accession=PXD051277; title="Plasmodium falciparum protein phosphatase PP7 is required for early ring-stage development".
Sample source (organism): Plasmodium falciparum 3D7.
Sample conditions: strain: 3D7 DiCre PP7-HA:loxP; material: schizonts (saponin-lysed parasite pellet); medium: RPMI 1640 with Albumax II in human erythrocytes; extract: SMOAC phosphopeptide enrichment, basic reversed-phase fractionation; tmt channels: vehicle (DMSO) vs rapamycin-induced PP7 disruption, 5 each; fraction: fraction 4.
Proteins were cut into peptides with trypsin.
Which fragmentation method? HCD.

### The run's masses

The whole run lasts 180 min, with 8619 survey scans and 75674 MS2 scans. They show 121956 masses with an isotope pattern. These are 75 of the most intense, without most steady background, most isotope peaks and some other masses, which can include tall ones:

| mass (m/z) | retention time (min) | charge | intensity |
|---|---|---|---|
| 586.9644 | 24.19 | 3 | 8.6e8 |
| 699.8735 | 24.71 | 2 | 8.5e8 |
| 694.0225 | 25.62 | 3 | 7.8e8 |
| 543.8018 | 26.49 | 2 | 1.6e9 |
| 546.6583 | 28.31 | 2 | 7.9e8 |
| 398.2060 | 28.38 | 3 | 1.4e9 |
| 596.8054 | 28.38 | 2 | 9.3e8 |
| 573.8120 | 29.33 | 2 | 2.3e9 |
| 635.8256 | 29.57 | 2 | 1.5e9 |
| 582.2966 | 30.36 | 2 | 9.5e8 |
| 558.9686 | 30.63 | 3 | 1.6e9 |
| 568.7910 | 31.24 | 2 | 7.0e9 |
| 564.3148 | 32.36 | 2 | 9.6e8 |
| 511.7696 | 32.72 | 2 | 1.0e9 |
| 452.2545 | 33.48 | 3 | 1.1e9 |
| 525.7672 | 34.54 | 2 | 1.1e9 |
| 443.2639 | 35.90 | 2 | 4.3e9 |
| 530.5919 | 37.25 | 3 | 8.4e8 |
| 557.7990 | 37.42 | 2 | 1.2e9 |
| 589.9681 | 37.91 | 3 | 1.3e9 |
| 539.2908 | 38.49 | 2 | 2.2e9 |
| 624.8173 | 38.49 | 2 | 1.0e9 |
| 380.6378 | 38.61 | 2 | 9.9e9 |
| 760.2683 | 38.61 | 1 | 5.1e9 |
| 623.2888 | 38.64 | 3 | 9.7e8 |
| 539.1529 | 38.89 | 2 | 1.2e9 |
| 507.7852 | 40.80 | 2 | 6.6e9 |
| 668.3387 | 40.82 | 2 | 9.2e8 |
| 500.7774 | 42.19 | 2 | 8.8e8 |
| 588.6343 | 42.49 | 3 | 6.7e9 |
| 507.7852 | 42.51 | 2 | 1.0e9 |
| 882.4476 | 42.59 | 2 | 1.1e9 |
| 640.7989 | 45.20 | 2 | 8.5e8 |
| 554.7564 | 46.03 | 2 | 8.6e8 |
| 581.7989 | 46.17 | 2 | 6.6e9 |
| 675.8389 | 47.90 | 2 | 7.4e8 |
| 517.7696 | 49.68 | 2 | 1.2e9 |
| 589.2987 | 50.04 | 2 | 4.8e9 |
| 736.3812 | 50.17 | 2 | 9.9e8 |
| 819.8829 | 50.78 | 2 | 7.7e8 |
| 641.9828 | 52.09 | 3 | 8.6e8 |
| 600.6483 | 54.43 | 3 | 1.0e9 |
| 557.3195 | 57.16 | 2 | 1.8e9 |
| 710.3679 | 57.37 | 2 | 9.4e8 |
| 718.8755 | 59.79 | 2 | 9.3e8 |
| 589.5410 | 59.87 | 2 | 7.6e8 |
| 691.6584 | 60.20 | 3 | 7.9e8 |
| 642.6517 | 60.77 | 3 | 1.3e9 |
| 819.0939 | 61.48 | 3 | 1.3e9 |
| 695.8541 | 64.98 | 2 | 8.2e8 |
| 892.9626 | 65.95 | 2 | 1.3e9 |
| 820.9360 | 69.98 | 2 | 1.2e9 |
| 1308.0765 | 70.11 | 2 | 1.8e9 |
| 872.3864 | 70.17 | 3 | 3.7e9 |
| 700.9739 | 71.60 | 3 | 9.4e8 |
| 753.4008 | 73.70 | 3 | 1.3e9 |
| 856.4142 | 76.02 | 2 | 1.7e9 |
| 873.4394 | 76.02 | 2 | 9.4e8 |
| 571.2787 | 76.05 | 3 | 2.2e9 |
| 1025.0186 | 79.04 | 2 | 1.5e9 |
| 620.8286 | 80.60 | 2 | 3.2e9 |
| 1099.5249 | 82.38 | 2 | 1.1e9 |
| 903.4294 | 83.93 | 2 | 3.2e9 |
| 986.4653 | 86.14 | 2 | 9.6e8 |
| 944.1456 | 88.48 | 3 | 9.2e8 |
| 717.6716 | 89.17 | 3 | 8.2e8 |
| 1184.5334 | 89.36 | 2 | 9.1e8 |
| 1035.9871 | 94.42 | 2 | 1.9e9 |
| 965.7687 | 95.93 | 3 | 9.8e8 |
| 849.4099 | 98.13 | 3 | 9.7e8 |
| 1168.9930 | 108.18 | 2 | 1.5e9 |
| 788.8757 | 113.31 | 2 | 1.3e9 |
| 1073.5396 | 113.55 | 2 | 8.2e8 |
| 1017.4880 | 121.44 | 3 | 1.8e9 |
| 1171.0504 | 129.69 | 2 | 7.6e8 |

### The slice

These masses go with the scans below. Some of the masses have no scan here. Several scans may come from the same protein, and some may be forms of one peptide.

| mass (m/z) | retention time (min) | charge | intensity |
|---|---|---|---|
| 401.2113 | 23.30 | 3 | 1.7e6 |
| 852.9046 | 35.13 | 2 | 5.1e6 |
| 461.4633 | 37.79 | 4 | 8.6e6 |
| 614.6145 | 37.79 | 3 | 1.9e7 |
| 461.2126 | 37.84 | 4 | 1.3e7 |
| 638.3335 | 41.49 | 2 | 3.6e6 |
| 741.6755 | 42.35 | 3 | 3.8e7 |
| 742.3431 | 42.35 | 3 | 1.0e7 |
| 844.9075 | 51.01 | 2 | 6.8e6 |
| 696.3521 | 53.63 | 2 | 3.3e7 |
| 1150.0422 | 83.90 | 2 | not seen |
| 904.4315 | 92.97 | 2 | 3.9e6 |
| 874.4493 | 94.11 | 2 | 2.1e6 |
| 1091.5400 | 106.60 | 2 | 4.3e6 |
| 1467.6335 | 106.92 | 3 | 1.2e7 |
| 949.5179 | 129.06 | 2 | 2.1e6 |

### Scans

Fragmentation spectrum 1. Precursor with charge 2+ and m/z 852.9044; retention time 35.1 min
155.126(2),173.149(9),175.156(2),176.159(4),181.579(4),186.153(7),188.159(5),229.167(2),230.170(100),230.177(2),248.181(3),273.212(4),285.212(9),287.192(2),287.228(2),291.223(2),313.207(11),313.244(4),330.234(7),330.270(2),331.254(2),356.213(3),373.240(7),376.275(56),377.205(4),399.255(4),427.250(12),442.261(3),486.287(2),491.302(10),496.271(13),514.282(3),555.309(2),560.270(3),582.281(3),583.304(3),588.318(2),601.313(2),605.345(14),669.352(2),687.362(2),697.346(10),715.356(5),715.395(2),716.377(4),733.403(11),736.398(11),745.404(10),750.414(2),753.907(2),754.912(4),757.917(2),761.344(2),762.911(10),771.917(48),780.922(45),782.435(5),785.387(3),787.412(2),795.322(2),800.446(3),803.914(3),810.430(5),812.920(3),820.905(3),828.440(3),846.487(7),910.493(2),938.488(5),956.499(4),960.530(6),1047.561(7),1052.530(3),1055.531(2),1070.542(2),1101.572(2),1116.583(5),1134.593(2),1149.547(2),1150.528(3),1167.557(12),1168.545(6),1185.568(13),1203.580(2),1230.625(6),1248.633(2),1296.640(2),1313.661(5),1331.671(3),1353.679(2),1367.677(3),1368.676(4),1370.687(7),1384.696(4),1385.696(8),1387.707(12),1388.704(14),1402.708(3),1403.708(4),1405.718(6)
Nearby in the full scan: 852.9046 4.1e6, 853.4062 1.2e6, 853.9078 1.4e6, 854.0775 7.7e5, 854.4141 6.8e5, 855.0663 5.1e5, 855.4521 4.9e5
Best candidate: [TMT6plex]-M[Oxidation]NS[Phospho]SNLQNDK[TMT6plex]
Chance of being right: 95%
Other candidates: none
From: Conserved oligomeric Golgi complex subunit 2, putative (PF3D7_1130500, Q8II59)
Peak assignments: 376.275 -> y1 +K[TMT6plex], 491.302 -> y2 +D, 605.345 -> y3 +N, 733.403 -> y4 +Q, 846.487 -> y5 +L, 960.530 -> y6 +N, 1047.561 -> y7 +S, 377.205 -> b1 +[TMT6plex]-M[Oxidation], 588.318 -> y3-17, 715.395 -> y4-18, 716.377 -> y4-17, 1116.583 -> y8-98, 1230.625 -> y9-98, 427.250 -> b2-64, 560.270 -> b3-98, 761.344 -> b5-98, 795.322 -> b5-64, 803.914 -> precursor-98^2+, 820.905 -> precursor-64^2+, 230.170 -> tag ion

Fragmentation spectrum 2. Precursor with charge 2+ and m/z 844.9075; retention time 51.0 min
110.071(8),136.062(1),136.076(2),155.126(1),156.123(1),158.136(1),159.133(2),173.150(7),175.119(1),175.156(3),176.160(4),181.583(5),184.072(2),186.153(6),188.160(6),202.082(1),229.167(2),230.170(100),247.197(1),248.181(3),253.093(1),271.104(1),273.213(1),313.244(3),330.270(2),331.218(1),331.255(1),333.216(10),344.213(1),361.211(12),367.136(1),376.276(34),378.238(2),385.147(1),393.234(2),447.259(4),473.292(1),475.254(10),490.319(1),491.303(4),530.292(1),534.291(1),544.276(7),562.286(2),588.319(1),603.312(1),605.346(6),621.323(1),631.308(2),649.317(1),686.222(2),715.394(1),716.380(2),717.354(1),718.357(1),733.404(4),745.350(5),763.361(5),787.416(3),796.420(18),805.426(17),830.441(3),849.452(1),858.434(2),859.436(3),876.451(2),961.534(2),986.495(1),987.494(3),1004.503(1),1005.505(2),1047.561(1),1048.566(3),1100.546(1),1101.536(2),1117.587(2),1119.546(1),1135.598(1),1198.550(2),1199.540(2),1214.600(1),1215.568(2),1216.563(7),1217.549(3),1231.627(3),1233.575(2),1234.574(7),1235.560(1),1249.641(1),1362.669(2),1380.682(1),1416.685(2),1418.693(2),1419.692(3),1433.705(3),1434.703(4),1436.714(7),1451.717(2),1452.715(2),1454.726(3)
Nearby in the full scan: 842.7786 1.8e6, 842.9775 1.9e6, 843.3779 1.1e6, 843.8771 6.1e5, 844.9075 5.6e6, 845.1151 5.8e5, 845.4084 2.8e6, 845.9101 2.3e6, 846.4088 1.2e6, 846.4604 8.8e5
Compared with scan 1, the neutral mass is about 15.99 Da lighter. Shared peaks include that scan's y1, y2, y3, y4 and y7. Moved by the same mass: that scan's b1 to 361.211.
Best candidate: [TMT6plex]-MNS[Phospho]SNLQNDK[TMT6plex]
Chance of being right: 60%
Other candidates: [TMT6plex]-MNSS[Phospho]NLQNDK[TMT6plex] (35%)
Localization is not certain.
From: Conserved oligomeric Golgi complex subunit 2, putative (PF3D7_1130500, Q8II59)
Peak assignments (best match): 376.276 -> y1 +K[TMT6plex], 491.303 -> y2 +D, 605.346 -> y3 +N, 733.404 -> y4 +Q, 1047.561 -> y7 +SNL, 361.211 -> b1 +[TMT6plex]-M, 475.254 -> b2 +N, 473.292 -> y2-18, 588.319 -> y3-17, 715.394 -> y4-18, 716.380 -> y4-17, 544.276 -> b3-98, 631.308 -> b4-98, 745.350 -> b5-98, 858.434 -> b6-98, 986.495 -> b7-98, 1100.546 -> b8-98, 1215.568 -> b9-98, 333.216 -> a1, 447.259 -> a2, 230.170 -> tag ion

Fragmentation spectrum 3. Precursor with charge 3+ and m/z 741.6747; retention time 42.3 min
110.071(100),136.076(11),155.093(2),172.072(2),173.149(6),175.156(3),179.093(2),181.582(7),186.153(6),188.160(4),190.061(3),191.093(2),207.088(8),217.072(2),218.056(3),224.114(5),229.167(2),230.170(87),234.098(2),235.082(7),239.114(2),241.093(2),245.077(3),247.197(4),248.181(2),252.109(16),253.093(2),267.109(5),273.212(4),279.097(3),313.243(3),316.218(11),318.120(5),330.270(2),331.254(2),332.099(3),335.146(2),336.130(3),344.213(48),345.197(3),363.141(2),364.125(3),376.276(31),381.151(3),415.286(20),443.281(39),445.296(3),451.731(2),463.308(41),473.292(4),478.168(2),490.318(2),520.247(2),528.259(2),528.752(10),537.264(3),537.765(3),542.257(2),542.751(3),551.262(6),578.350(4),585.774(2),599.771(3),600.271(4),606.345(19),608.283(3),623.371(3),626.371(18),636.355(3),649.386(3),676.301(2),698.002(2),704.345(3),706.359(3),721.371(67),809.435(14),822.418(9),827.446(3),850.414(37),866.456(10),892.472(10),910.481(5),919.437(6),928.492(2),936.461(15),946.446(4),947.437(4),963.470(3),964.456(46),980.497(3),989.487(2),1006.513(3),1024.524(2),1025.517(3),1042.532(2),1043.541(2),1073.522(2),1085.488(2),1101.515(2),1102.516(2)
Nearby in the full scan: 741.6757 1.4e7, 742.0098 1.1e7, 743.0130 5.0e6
Best candidate: [TMT6plex]-NVYDENHNT[Phospho]SNYSK[TMT6plex]
Chance of being right: 60%
Other candidates: [TMT6plex]-NVYDENHNTS[Phospho]NYSK[TMT6plex] (40%)
Localization is not certain.
From: Conserved oligomeric Golgi complex subunit 2, putative (PF3D7_1130500, Q8II59)
Peak assignments (best match): 376.276 -> y1 +K[TMT6plex], 463.308 -> y2 +S, 626.371 -> y3 +Y, 827.446 -> y5 +SN, 344.213 -> b1 +[TMT6plex]-N, 443.281 -> b2 +V, 606.345 -> b3 +Y, 721.371 -> b4 +D, 850.414 -> b5 +E, 964.456 -> b6 +N, 1101.515 -> b7 +H, 551.262 -> b7^2+, 608.283 -> b8^2+ +N, 445.296 -> y2-18, 809.435 -> y5-18, 910.481 -> y6-98, 1024.524 -> y7-98, 704.345 -> b4-17, 946.446 -> b6-18, 947.437 -> b6-17, 542.257 -> b7-18^2+, 542.751 -> b7-17^2+, 599.771 -> b8-17^2+, 316.218 -> a1, 415.286 -> a2, 578.350 -> a3, 822.418 -> a5, 936.461 -> a6, 1073.522 -> a7, 224.114 -> int NH-28, 245.077 -> int DE, 252.109 -> int NH, 279.097 -> int YD, 363.141 -> int ENH-18, 381.151 -> int ENH, 110.071 -> imm H, 136.076 -> imm Y, 230.170 -> tag ion, 600.271 -> b8-17^2+ iso1

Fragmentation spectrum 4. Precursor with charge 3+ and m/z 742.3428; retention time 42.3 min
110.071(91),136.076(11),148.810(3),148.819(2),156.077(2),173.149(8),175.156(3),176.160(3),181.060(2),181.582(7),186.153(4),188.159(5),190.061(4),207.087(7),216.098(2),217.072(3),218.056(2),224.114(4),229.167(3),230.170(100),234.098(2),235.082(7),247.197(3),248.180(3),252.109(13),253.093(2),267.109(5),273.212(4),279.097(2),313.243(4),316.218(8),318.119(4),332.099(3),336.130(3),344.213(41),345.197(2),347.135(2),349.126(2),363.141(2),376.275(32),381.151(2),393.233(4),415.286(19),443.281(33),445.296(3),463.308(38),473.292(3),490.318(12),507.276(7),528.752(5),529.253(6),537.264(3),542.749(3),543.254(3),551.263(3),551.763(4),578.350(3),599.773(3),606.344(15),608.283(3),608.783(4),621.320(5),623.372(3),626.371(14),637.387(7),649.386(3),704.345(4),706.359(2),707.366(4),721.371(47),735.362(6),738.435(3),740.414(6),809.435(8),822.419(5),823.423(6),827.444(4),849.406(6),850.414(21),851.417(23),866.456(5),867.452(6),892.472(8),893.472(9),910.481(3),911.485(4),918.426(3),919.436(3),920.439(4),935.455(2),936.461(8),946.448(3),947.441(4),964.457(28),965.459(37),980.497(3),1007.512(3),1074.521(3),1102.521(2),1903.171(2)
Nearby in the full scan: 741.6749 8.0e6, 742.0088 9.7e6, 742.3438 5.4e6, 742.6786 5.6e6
Best candidate: [TMT6plex]-NVYDENHNT[Phospho]SNYSK[TMT6plex] as its M+2 isotope
Chance of being right: 75%
Other candidates: [TMT6plex]-NVYDENHNTS[Phospho]NYSK[TMT6plex] as its M+2 isotope (25%)
Localization is not certain.
From: Conserved oligomeric Golgi complex subunit 2, putative (PF3D7_1130500, Q8II59)
Peak assignments (best match): 376.275 -> y1 +K[TMT6plex], 463.308 -> y2 +S, 626.371 -> y3 +Y, 740.414 -> y4 +N, 827.444 -> y5 +S, 344.213 -> b1 +[TMT6plex]-N, 443.281 -> b2 +V, 606.344 -> b3 +Y, 721.371 -> b4 +D, 850.414 -> b5 +E, 964.457 -> b6 +N, 551.263 -> b7^2+ +H, 608.283 -> b8^2+ +N, 445.296 -> y2-18, 809.435 -> y5-18, 910.481 -> y6-98, 704.345 -> b4-17, 946.448 -> b6-18, 542.749 -> b7-17^2+, 599.773 -> b8-17^2+, 316.218 -> a1, 415.286 -> a2, 578.350 -> a3, 822.419 -> a5, 936.461 -> a6, 224.114 -> int NH-28, 252.109 -> int NH, 279.097 -> int YD, 363.141 -> int ENH-18, 381.151 -> int ENH, 110.071 -> imm H, 136.076 -> imm Y, 230.170 -> tag ion, 543.254 -> b7-17^2+ iso1, 551.763 -> b7^2+ iso1, 608.783 -> b8^2+ iso1, 823.423 -> a5 iso1, 851.417 -> b5 iso1, 911.485 -> y6-98 iso1, 965.459 -> b6 iso1

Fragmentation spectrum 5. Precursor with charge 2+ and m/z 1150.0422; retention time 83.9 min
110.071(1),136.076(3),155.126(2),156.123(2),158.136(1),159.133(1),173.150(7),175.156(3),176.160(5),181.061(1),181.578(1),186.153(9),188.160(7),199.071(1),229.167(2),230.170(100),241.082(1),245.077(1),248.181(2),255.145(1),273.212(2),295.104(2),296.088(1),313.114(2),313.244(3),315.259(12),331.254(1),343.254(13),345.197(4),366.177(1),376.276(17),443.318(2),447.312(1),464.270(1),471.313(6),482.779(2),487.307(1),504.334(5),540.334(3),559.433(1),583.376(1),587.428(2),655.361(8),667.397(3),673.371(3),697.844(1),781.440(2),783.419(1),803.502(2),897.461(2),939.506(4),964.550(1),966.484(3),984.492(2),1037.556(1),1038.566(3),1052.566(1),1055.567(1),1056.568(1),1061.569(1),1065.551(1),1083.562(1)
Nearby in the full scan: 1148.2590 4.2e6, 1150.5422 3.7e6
Best candidate: [TMT6plex]-IQS[Phospho]DQNS[Phospho]VVGTNYQK[TMT6plex]
Chance of being right: 70%
Other candidates: [TMT6plex]-IQS[Phospho]DQNSVVGT[Phospho]NYQK[TMT6plex] (25%)
Localization is not certain.
From: Formin 2 (PF3D7_1219000, Q8I5L7)
Peak assignments (best match): 376.276 -> y1 +K[TMT6plex], 504.334 -> y2 +Q, 667.397 -> y3 +Y, 781.440 -> y4 +N, 939.506 -> y6 +GT, 343.254 -> b1 +[TMT6plex]-I, 471.313 -> b2 +Q, 487.307 -> y2-17, 540.334 -> b3-98, 655.361 -> b4-98, 783.419 -> b5-98, 897.461 -> b6-98, 315.259 -> a1, 443.318 -> a2, 136.076 -> imm Y, 230.170 -> tag ion

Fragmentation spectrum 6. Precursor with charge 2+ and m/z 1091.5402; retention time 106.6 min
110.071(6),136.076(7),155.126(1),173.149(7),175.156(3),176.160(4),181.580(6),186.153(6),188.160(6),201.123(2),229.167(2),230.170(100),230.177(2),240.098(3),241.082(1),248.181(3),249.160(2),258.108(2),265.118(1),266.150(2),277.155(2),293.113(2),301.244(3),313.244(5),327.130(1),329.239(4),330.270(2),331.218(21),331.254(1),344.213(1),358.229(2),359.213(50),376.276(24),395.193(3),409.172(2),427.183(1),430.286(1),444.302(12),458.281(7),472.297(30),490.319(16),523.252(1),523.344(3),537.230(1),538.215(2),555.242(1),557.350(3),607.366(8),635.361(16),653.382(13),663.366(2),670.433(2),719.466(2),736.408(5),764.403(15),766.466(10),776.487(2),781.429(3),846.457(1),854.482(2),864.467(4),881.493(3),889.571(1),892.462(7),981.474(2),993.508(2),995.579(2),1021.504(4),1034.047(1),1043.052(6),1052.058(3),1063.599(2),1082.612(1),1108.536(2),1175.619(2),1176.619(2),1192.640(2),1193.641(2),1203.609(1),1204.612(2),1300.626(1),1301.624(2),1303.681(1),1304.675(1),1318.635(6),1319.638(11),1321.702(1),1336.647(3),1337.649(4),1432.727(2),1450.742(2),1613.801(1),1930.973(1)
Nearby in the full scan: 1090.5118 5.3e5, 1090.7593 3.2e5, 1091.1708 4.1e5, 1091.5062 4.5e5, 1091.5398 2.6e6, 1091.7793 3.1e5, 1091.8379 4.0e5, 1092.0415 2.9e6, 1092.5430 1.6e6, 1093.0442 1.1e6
Best candidate: [TMT6plex]-ELYEQES[Phospho]LDIYNK[TMT6plex]
Chance of being right: 99%
Other candidates: none
From: Formin 2 (PF3D7_1219000, Q8I5L7)
Peak assignments: 376.276 -> y1 +K[TMT6plex], 490.319 -> y2 +N, 653.382 -> y3 +Y, 766.466 -> y4 +I, 881.493 -> y5 +D, 359.213 -> b1 +[TMT6plex]-E, 472.297 -> b2 +L, 635.361 -> b3 +Y, 764.403 -> b4 +E, 892.462 -> b5 +Q, 1021.504 -> b6 +E, 864.467 -> y5-17, 1063.599 -> y7-98, 1192.640 -> y8-98, 1203.609 -> b8-98, 1318.635 -> b9-98, 331.218 -> a1, 444.302 -> a2, 607.366 -> a3, 736.408 -> a4, 993.508 -> a6, 240.098 -> int EQ-18, 249.160 -> int LY-28, 258.108 -> int EQ, 265.118 -> int YE-28, 277.155 -> int LY, 293.113 -> int YE, 136.076 -> imm Y, 230.170 -> tag ion, 1193.641 -> y8-98 iso1, 1204.612 -> b8-98 iso1

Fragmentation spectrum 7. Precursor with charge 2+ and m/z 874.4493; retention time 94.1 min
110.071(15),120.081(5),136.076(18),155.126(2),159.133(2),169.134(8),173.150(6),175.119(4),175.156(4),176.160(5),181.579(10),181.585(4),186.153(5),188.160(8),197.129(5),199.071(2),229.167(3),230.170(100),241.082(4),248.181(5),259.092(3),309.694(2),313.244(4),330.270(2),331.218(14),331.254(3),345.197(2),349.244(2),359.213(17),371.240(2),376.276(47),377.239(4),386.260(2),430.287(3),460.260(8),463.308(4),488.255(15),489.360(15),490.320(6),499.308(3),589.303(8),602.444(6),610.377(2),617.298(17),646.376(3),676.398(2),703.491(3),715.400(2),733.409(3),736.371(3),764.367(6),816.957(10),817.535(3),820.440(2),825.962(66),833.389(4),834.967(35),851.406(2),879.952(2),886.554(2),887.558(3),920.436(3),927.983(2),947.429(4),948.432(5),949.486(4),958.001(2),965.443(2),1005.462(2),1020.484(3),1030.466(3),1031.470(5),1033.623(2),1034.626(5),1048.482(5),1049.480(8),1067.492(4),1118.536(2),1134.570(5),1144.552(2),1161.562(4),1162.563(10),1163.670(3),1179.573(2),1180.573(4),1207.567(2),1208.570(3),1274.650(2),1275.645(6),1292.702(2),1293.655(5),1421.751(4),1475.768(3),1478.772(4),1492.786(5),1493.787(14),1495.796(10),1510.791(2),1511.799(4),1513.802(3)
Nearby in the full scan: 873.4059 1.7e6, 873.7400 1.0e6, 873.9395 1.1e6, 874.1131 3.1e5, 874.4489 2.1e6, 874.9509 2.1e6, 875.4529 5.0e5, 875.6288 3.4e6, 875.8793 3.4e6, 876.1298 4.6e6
Best candidate: [TMT6plex]-EEEFS[Phospho]NTLIK[TMT6plex]
Chance of being right: 90%
Other candidates: [TMT6plex]-EEEFSNT[Phospho]LIK[TMT6plex] (10%)
Localization is not certain.
From: Plasmepsin IV (PMIV, Q8IM16)
Peak assignments (best match): 376.276 -> y1 +K[TMT6plex], 489.360 -> y2 +I, 602.444 -> y3 +L, 703.491 -> y4 +T, 817.535 -> y5 +N, 359.213 -> b1 +[TMT6plex]-E, 488.255 -> b2 +E, 617.298 -> b3 +E, 764.367 -> b4 +F, 886.554 -> y6-98, 1033.623 -> y7-98, 833.389 -> b5-98, 947.429 -> b6-98, 1048.482 -> b7-98, 1161.562 -> b8-98, 1274.650 -> b9-98, 331.218 -> a1, 460.260 -> a2, 589.303 -> a3, 736.371 -> a4, 120.081 -> imm F, 230.170 -> tag ion

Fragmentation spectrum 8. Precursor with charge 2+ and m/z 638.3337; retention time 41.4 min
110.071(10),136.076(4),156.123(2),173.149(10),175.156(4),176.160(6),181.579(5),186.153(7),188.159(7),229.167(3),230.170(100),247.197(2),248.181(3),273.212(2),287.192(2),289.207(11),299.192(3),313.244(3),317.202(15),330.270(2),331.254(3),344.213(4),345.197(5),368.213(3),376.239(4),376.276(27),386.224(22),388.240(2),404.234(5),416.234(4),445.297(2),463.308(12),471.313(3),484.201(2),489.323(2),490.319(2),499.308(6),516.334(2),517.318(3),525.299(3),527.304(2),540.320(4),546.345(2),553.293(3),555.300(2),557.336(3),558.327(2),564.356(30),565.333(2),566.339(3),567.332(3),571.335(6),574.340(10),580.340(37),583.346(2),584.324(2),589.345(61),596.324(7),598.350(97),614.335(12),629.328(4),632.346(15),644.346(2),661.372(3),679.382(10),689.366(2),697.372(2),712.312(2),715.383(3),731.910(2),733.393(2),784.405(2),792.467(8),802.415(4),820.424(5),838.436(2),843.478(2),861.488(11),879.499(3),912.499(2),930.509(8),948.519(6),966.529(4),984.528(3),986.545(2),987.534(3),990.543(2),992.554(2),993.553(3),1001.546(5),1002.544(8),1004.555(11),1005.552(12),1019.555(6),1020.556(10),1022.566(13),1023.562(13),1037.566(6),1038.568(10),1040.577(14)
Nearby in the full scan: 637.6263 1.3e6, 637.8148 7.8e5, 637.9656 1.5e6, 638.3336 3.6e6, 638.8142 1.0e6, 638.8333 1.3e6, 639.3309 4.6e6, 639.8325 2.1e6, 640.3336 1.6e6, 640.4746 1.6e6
Best candidate: [TMT6plex]-SS[Phospho]LDTSK[TMT6plex]
Chance of being right: 95%
Other candidates: none
From: Formin 2 (PF3D7_1219000, Q8I5L7)
Peak assignments: 376.276 -> y1 +K[TMT6plex], 463.308 -> y2 +S, 564.356 -> y3 +T, 679.382 -> y4 +D, 792.467 -> y5 +L, 317.202 -> b1 +[TMT6plex]-S, 484.201 -> b2 +S[Phospho], 712.312 -> b4 +LD, 445.297 -> y2-18, 546.345 -> y3-18, 661.372 -> y4-18, 861.488 -> y6-98, 386.224 -> b2-98, 499.308 -> b3-98, 614.335 -> b4-98, 715.383 -> b5-98, 802.415 -> b6-98, 289.207 -> a1, 589.345 -> precursor-98^2+, 629.328 -> precursor-18^2+, 230.170 -> tag ion

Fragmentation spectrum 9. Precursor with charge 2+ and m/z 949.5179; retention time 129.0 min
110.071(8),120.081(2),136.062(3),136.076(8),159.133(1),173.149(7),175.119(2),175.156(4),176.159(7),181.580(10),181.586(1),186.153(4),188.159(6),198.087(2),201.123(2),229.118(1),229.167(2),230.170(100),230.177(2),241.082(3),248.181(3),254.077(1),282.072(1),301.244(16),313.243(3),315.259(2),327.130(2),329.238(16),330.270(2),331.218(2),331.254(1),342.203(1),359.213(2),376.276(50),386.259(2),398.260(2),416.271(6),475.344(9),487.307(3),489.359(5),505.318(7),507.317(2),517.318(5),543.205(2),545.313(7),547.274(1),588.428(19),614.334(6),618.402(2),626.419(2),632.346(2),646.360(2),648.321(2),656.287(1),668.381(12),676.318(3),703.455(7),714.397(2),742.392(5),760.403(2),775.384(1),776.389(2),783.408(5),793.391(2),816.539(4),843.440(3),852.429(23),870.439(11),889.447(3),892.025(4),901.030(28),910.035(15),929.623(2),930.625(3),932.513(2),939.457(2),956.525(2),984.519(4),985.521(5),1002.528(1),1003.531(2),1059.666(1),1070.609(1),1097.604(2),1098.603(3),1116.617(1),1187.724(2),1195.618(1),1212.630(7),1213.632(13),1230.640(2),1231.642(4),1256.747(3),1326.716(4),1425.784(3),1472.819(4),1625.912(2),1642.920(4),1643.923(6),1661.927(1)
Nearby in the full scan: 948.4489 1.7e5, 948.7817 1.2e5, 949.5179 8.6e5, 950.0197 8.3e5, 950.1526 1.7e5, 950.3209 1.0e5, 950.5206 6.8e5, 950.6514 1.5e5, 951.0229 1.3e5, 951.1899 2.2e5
Best candidate: [TMT6plex]-VSES[Phospho]QELIDLVK[TMT6plex]
Chance of being right: 99%
Other candidates: none
From: Adenosine deaminase (ADA, Q8IJA9)
Peak assignments: 376.276 -> y1 +K[TMT6plex], 475.344 -> y2 +V, 588.428 -> y3 +L, 703.455 -> y4 +D, 816.539 -> y5 +I, 929.623 -> y6 +L, 329.238 -> b1 +[TMT6plex]-V, 416.271 -> b2 +S, 545.313 -> b3 +E, 398.260 -> b2-18, 614.334 -> b4-98, 742.392 -> b5-98, 984.519 -> b7-98, 1097.604 -> b8-98, 1212.630 -> b9-98, 301.244 -> a1, 517.318 -> a3, 342.203 -> int LID, 230.170 -> tag ion

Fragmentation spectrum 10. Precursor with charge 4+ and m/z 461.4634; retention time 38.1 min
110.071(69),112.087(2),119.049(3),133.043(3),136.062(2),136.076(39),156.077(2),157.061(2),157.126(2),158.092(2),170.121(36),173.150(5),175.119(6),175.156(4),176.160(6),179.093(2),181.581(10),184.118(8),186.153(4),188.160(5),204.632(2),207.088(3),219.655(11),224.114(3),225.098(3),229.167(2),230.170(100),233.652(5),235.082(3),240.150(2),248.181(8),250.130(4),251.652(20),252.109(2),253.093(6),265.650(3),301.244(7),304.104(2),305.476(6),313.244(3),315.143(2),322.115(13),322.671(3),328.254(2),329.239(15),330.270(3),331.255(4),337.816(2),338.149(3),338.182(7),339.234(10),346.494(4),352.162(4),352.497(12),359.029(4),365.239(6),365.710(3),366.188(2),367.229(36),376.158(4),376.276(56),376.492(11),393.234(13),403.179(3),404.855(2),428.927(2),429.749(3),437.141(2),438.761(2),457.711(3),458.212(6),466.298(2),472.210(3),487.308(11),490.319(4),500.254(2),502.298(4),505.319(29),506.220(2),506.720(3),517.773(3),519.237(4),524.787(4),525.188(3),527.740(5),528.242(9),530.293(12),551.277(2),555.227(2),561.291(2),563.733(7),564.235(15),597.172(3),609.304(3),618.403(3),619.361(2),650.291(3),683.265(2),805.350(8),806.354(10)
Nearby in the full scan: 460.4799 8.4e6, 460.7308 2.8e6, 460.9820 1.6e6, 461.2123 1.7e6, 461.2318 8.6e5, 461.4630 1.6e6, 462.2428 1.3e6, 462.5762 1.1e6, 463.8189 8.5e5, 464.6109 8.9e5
Best candidate: [TMT6plex]-HYC[Carbamidomethyl]DHS[Phospho]DIEK[TMT6plex] as its M+1 isotope
Chance of being right: 99%
Other candidates: none
From: Formin 2 (PF3D7_1219000, Q8I5L7)
Peak assignments: 376.276 -> y1 +K[TMT6plex], 505.319 -> y2 +E, 618.403 -> y3 +I, 367.229 -> b1 +[TMT6plex]-H, 184.118 -> b1^2+, 530.293 -> b2 +Y, 265.650 -> b2^2+, 805.350 -> b4 +C[Carbamidomethyl]D, 403.179 -> b4^2+, 487.308 -> y2-18, 506.220 -> b6-98^2+, 563.733 -> b7-98^2+, 339.234 -> a1, 502.298 -> a2, 110.071 -> imm H, 133.043 -> imm C(cam), 136.076 -> imm Y, 230.170 -> tag ion, 506.720 -> b6-98^2+ iso1, 564.235 -> b7-98^2+ iso1, 806.354 -> b4 iso1

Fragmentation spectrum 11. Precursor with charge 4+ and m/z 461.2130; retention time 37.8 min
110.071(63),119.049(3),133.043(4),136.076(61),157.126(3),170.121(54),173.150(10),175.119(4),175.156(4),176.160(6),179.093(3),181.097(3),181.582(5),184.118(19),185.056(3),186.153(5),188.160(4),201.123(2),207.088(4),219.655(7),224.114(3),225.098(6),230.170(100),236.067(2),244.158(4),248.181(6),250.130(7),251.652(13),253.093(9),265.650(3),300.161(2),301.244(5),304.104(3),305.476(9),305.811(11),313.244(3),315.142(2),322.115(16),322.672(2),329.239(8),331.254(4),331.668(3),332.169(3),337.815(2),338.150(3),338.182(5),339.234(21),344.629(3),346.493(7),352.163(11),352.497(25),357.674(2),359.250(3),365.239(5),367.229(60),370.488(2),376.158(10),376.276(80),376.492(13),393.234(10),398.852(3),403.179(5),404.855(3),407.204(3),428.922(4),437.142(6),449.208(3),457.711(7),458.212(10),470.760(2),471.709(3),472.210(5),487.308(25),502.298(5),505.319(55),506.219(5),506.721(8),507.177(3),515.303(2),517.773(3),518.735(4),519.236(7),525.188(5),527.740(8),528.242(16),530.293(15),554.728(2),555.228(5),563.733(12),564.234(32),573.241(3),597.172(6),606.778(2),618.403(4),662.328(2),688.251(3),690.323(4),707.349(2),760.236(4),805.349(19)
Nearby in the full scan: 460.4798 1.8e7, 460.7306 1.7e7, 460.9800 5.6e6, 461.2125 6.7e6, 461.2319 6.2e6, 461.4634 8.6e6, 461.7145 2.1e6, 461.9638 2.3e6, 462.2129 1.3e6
Best candidate: [TMT6plex]-HYC[Carbamidomethyl]DHS[Phospho]DIEK[TMT6plex]
Chance of being right: 99%
Other candidates: none
From: Formin 2 (PF3D7_1219000, Q8I5L7)
Peak assignments: 376.276 -> y1 +K[TMT6plex], 505.319 -> y2 +E, 618.403 -> y3 +I, 367.229 -> b1 +[TMT6plex]-H, 184.118 -> b1^2+, 530.293 -> b2 +Y, 265.650 -> b2^2+, 690.323 -> b3 +C[Carbamidomethyl], 805.349 -> b4 +D, 403.179 -> b4^2+, 471.709 -> b5^2+ +H, 359.250 -> y1-17, 487.308 -> y2-18, 244.158 -> y2-18^2+, 506.219 -> b6-98^2+, 563.733 -> b7-98^2+, 339.234 -> a1, 502.298 -> a2, 662.328 -> a3, 225.098 -> int DH-28, 253.093 -> int DH, 110.071 -> imm H, 133.043 -> imm C(cam), 136.076 -> imm Y, 230.170 -> tag ion

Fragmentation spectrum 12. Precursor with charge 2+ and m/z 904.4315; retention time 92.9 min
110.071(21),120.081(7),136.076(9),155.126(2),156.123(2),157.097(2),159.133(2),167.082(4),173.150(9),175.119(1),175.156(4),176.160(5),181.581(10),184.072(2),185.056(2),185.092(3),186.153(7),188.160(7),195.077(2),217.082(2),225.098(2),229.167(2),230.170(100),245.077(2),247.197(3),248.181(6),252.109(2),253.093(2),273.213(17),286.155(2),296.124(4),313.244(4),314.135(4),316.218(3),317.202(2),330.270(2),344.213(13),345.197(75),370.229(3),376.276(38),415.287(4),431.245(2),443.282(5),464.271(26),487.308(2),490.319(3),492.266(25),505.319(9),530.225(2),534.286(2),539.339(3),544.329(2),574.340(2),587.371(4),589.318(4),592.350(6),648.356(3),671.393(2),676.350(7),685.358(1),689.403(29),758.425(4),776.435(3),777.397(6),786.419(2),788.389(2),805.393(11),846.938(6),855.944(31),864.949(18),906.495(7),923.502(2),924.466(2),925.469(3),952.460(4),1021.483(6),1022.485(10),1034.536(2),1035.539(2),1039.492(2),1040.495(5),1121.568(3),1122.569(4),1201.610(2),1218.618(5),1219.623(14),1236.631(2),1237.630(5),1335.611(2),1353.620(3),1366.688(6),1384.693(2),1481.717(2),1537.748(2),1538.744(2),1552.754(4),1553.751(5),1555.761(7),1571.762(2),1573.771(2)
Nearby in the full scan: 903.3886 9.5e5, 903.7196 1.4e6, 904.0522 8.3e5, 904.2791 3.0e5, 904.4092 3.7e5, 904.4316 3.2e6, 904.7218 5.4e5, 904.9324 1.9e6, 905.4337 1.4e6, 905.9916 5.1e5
Best candidate: [TMT6plex]-DFPSEFS[Phospho]PSEK[TMT6plex]
Chance of being right: 99%
Other candidates: none
From: Formin 2 (PF3D7_1219000, Q8I5L7)
Peak assignments: 376.276 -> y1 +K[TMT6plex], 505.319 -> y2 +E, 592.350 -> y3 +S, 689.403 -> y4 +P, 345.197 -> b1 +[TMT6plex]-D, 492.266 -> b2 +F, 589.318 -> b3 +P, 676.350 -> b4 +S, 805.393 -> b5 +E, 952.460 -> b6 +F, 487.308 -> y2-18, 574.340 -> y3-18, 671.393 -> y4-18, 758.425 -> y5-98, 1034.536 -> y7-98, 1121.568 -> y8-98, 1218.618 -> y9-98, 1021.483 -> b7-98, 317.202 -> a1, 464.271 -> a2, 648.356 -> a4, 777.397 -> a5, 924.466 -> a6, 296.124 -> int PSE-18, 314.135 -> int PSE, 120.081 -> imm F, 230.170 -> tag ion

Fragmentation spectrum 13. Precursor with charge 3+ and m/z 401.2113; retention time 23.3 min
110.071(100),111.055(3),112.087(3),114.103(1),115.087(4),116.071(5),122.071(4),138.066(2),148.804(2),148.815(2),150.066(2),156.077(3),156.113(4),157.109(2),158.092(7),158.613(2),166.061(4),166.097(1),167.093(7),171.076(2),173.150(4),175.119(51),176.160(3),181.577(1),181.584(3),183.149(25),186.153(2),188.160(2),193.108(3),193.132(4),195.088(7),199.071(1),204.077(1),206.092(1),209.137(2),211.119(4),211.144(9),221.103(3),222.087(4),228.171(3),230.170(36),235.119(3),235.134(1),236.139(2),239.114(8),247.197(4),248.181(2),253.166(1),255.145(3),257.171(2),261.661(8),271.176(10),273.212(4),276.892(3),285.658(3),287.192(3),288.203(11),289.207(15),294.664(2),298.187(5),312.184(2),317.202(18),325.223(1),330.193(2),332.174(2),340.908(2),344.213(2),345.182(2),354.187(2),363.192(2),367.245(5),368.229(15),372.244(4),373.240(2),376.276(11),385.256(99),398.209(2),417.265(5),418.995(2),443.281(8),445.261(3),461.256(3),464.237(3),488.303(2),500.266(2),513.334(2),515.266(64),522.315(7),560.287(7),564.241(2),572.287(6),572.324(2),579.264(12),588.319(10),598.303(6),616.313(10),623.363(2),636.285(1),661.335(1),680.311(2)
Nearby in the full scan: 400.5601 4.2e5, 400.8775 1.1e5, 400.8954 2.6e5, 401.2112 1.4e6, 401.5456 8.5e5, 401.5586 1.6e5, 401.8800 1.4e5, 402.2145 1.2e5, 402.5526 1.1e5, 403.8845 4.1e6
Best candidate: [TMT6plex]-SM[Oxidation]DTHPIR
Chance of being right: 99%
Other candidates: none
From: Adenosine deaminase (ADA, Q8IJA9)
Peak assignments: 175.119 -> y1 +R, 288.203 -> y2 +I, 385.256 -> y3 +P, 193.132 -> y3^2+, 522.315 -> y4 +H, 261.661 -> y4^2+, 623.363 -> y5 +T, 312.184 -> y5^2+, 317.202 -> b1 +[TMT6plex]-S, 464.237 -> b2 +M[Oxidation], 579.264 -> b3 +D, 680.311 -> b4 +T, 157.109 -> y1-18, 158.092 -> y1-17, 271.176 -> y2-17, 367.245 -> y3-18, 368.229 -> y3-17, 515.266 -> b3-64, 616.313 -> b4-64, 289.207 -> a1, 183.149 -> int PI-28, 211.119 -> int TH-28, 211.144 -> int PI, 221.103 -> int TH-18, 235.119 -> int HP, 239.114 -> int TH, 110.071 -> imm H, 112.087 -> imm R-17, 230.170 -> tag ion

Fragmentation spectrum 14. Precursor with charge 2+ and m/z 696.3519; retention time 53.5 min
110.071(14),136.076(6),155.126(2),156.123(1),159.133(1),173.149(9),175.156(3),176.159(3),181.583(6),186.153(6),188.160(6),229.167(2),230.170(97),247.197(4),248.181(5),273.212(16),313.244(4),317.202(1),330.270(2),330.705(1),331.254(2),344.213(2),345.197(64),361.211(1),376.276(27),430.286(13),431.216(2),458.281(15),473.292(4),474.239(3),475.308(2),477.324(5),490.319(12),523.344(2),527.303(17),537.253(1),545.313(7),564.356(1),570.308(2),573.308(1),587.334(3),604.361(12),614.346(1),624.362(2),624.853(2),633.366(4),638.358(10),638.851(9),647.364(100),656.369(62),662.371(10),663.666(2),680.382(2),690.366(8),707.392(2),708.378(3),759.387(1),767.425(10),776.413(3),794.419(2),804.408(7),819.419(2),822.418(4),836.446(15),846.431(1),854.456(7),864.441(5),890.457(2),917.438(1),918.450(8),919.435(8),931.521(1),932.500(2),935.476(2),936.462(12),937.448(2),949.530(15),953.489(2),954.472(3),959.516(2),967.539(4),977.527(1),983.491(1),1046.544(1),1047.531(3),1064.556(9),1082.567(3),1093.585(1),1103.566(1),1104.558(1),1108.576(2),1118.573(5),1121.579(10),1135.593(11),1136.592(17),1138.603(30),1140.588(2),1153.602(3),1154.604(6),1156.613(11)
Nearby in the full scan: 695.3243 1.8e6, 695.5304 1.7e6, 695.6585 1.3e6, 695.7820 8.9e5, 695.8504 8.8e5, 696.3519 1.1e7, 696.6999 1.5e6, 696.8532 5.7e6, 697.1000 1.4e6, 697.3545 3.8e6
Best candidate: [TMT6plex]-DIS[Phospho]YNNK[TMT6plex]
Chance of being right: 85%
Other candidates: [TMT6plex]-DLS[Phospho]YNNK[TMT6plex] (5%)
The I/L forms fit the peaks equally well.
From: Formin 2 (PF3D7_1219000, Q8I5L7)
Peak assignments (best match): 376.276 -> y1 +K[TMT6plex], 490.319 -> y2 +N, 604.361 -> y3 +N, 767.425 -> y4 +Y, 345.197 -> b1 +[TMT6plex]-D, 458.281 -> b2 +I, 473.292 -> y2-17, 587.334 -> y3-17, 836.446 -> y5-98, 949.530 -> y6-98, 527.303 -> b3-98, 690.366 -> b4-98, 804.408 -> b5-98, 918.450 -> b6-98, 317.202 -> a1, 430.286 -> a2, 647.364 -> precursor-98^2+, 136.076 -> imm Y, 230.170 -> tag ion

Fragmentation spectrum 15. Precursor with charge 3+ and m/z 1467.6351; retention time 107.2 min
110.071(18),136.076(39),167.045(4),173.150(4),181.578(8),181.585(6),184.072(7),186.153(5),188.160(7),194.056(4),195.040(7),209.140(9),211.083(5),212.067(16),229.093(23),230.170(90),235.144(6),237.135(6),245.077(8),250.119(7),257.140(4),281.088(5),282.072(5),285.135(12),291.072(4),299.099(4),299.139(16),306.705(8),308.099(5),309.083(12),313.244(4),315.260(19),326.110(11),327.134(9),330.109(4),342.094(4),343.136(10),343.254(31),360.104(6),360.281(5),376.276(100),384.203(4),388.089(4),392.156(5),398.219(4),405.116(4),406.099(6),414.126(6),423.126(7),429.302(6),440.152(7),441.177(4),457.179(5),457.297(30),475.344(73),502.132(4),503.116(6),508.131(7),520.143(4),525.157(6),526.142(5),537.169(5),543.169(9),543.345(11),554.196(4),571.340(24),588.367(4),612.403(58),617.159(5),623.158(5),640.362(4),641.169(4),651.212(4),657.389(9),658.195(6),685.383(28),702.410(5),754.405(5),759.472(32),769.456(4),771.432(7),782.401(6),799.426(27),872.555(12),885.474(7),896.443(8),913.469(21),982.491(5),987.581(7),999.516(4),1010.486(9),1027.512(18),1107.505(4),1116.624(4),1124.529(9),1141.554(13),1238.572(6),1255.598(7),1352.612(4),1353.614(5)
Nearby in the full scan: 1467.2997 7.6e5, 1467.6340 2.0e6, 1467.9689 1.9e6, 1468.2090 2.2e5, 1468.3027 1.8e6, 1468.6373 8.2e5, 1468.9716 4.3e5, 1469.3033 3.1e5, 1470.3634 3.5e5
Best candidate: unassigned

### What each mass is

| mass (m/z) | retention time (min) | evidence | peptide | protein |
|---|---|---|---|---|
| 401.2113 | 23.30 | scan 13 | [TMT6plex]-SM[Oxidation]DTHPIR | ADA |
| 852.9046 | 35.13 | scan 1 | [TMT6plex]-M[Oxidation]NS[Phospho]SNLQNDK[TMT6plex] | Conserved oligomeric Golgi complex subunit 2, putative (Q8II59) |
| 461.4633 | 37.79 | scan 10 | [TMT6plex]-HYC[Carbamidomethyl]DHS[Phospho]DIEK[TMT6plex] as its M+1 isotope | Formin 2 (Q8I5L7) |
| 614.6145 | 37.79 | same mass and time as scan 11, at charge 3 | [TMT6plex]-HYC[Carbamidomethyl]DHS[Phospho]DIEK[TMT6plex] | Formin 2 (Q8I5L7) |
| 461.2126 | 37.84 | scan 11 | [TMT6plex]-HYC[Carbamidomethyl]DHS[Phospho]DIEK[TMT6plex] | Formin 2 (Q8I5L7) |
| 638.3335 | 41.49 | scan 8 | [TMT6plex]-SS[Phospho]LDTSK[TMT6plex] | Formin 2 (Q8I5L7) |
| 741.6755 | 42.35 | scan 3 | [TMT6plex]-NVYDENHNT[Phospho]SNYSK[TMT6plex] (site uncertain) | Conserved oligomeric Golgi complex subunit 2, putative (Q8II59) |
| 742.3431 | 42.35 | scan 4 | [TMT6plex]-NVYDENHNT[Phospho]SNYSK[TMT6plex] as its M+2 isotope (site uncertain) | Conserved oligomeric Golgi complex subunit 2, putative (Q8II59) |
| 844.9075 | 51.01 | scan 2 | [TMT6plex]-MNS[Phospho]SNLQNDK[TMT6plex] (site uncertain) | Conserved oligomeric Golgi complex subunit 2, putative (Q8II59) |
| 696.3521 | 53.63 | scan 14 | [TMT6plex]-DIS[Phospho]YNNK[TMT6plex] | Formin 2 (Q8I5L7) |
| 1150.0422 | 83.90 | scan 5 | [TMT6plex]-IQS[Phospho]DQNS[Phospho]VVGTNYQK[TMT6plex] (site uncertain) | Formin 2 (Q8I5L7) |
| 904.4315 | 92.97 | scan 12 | [TMT6plex]-DFPSEFS[Phospho]PSEK[TMT6plex] | Formin 2 (Q8I5L7) |
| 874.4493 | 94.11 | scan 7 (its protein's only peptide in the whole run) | [TMT6plex]-EEEFS[Phospho]NTLIK[TMT6plex] (site uncertain) | PMIV (rests on one peptide) |
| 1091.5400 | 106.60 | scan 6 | [TMT6plex]-ELYEQES[Phospho]LDIYNK[TMT6plex] | Formin 2 (Q8I5L7) |
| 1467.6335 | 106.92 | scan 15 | not assigned | - |
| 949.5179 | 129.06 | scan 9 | [TMT6plex]-VSES[Phospho]QELIDLVK[TMT6plex] | ADA |

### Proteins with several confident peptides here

- Scans 1, 2, 3 and 4: 2 peptides of Conserved oligomeric Golgi complex subunit 2, putative (PF3D7_1130500, Q8II59). These scans cover residues 685-694 and 730-743 of its 985 residues.
- Scans 5, 6, 8, 10, 11, 12 and 14: 6 peptides of Formin 2 (PF3D7_1219000, Q8I5L7). These scans cover residues 926-947, 1369-1379, 1601-1610, 1656-1668 and 1850-1856 of its 2974 residues.
- Scans 9 and 13: 2 peptides of Adenosine deaminase (ADA, Q8IJA9). These scans cover residues 261-272 and 293-300 of its 367 residues.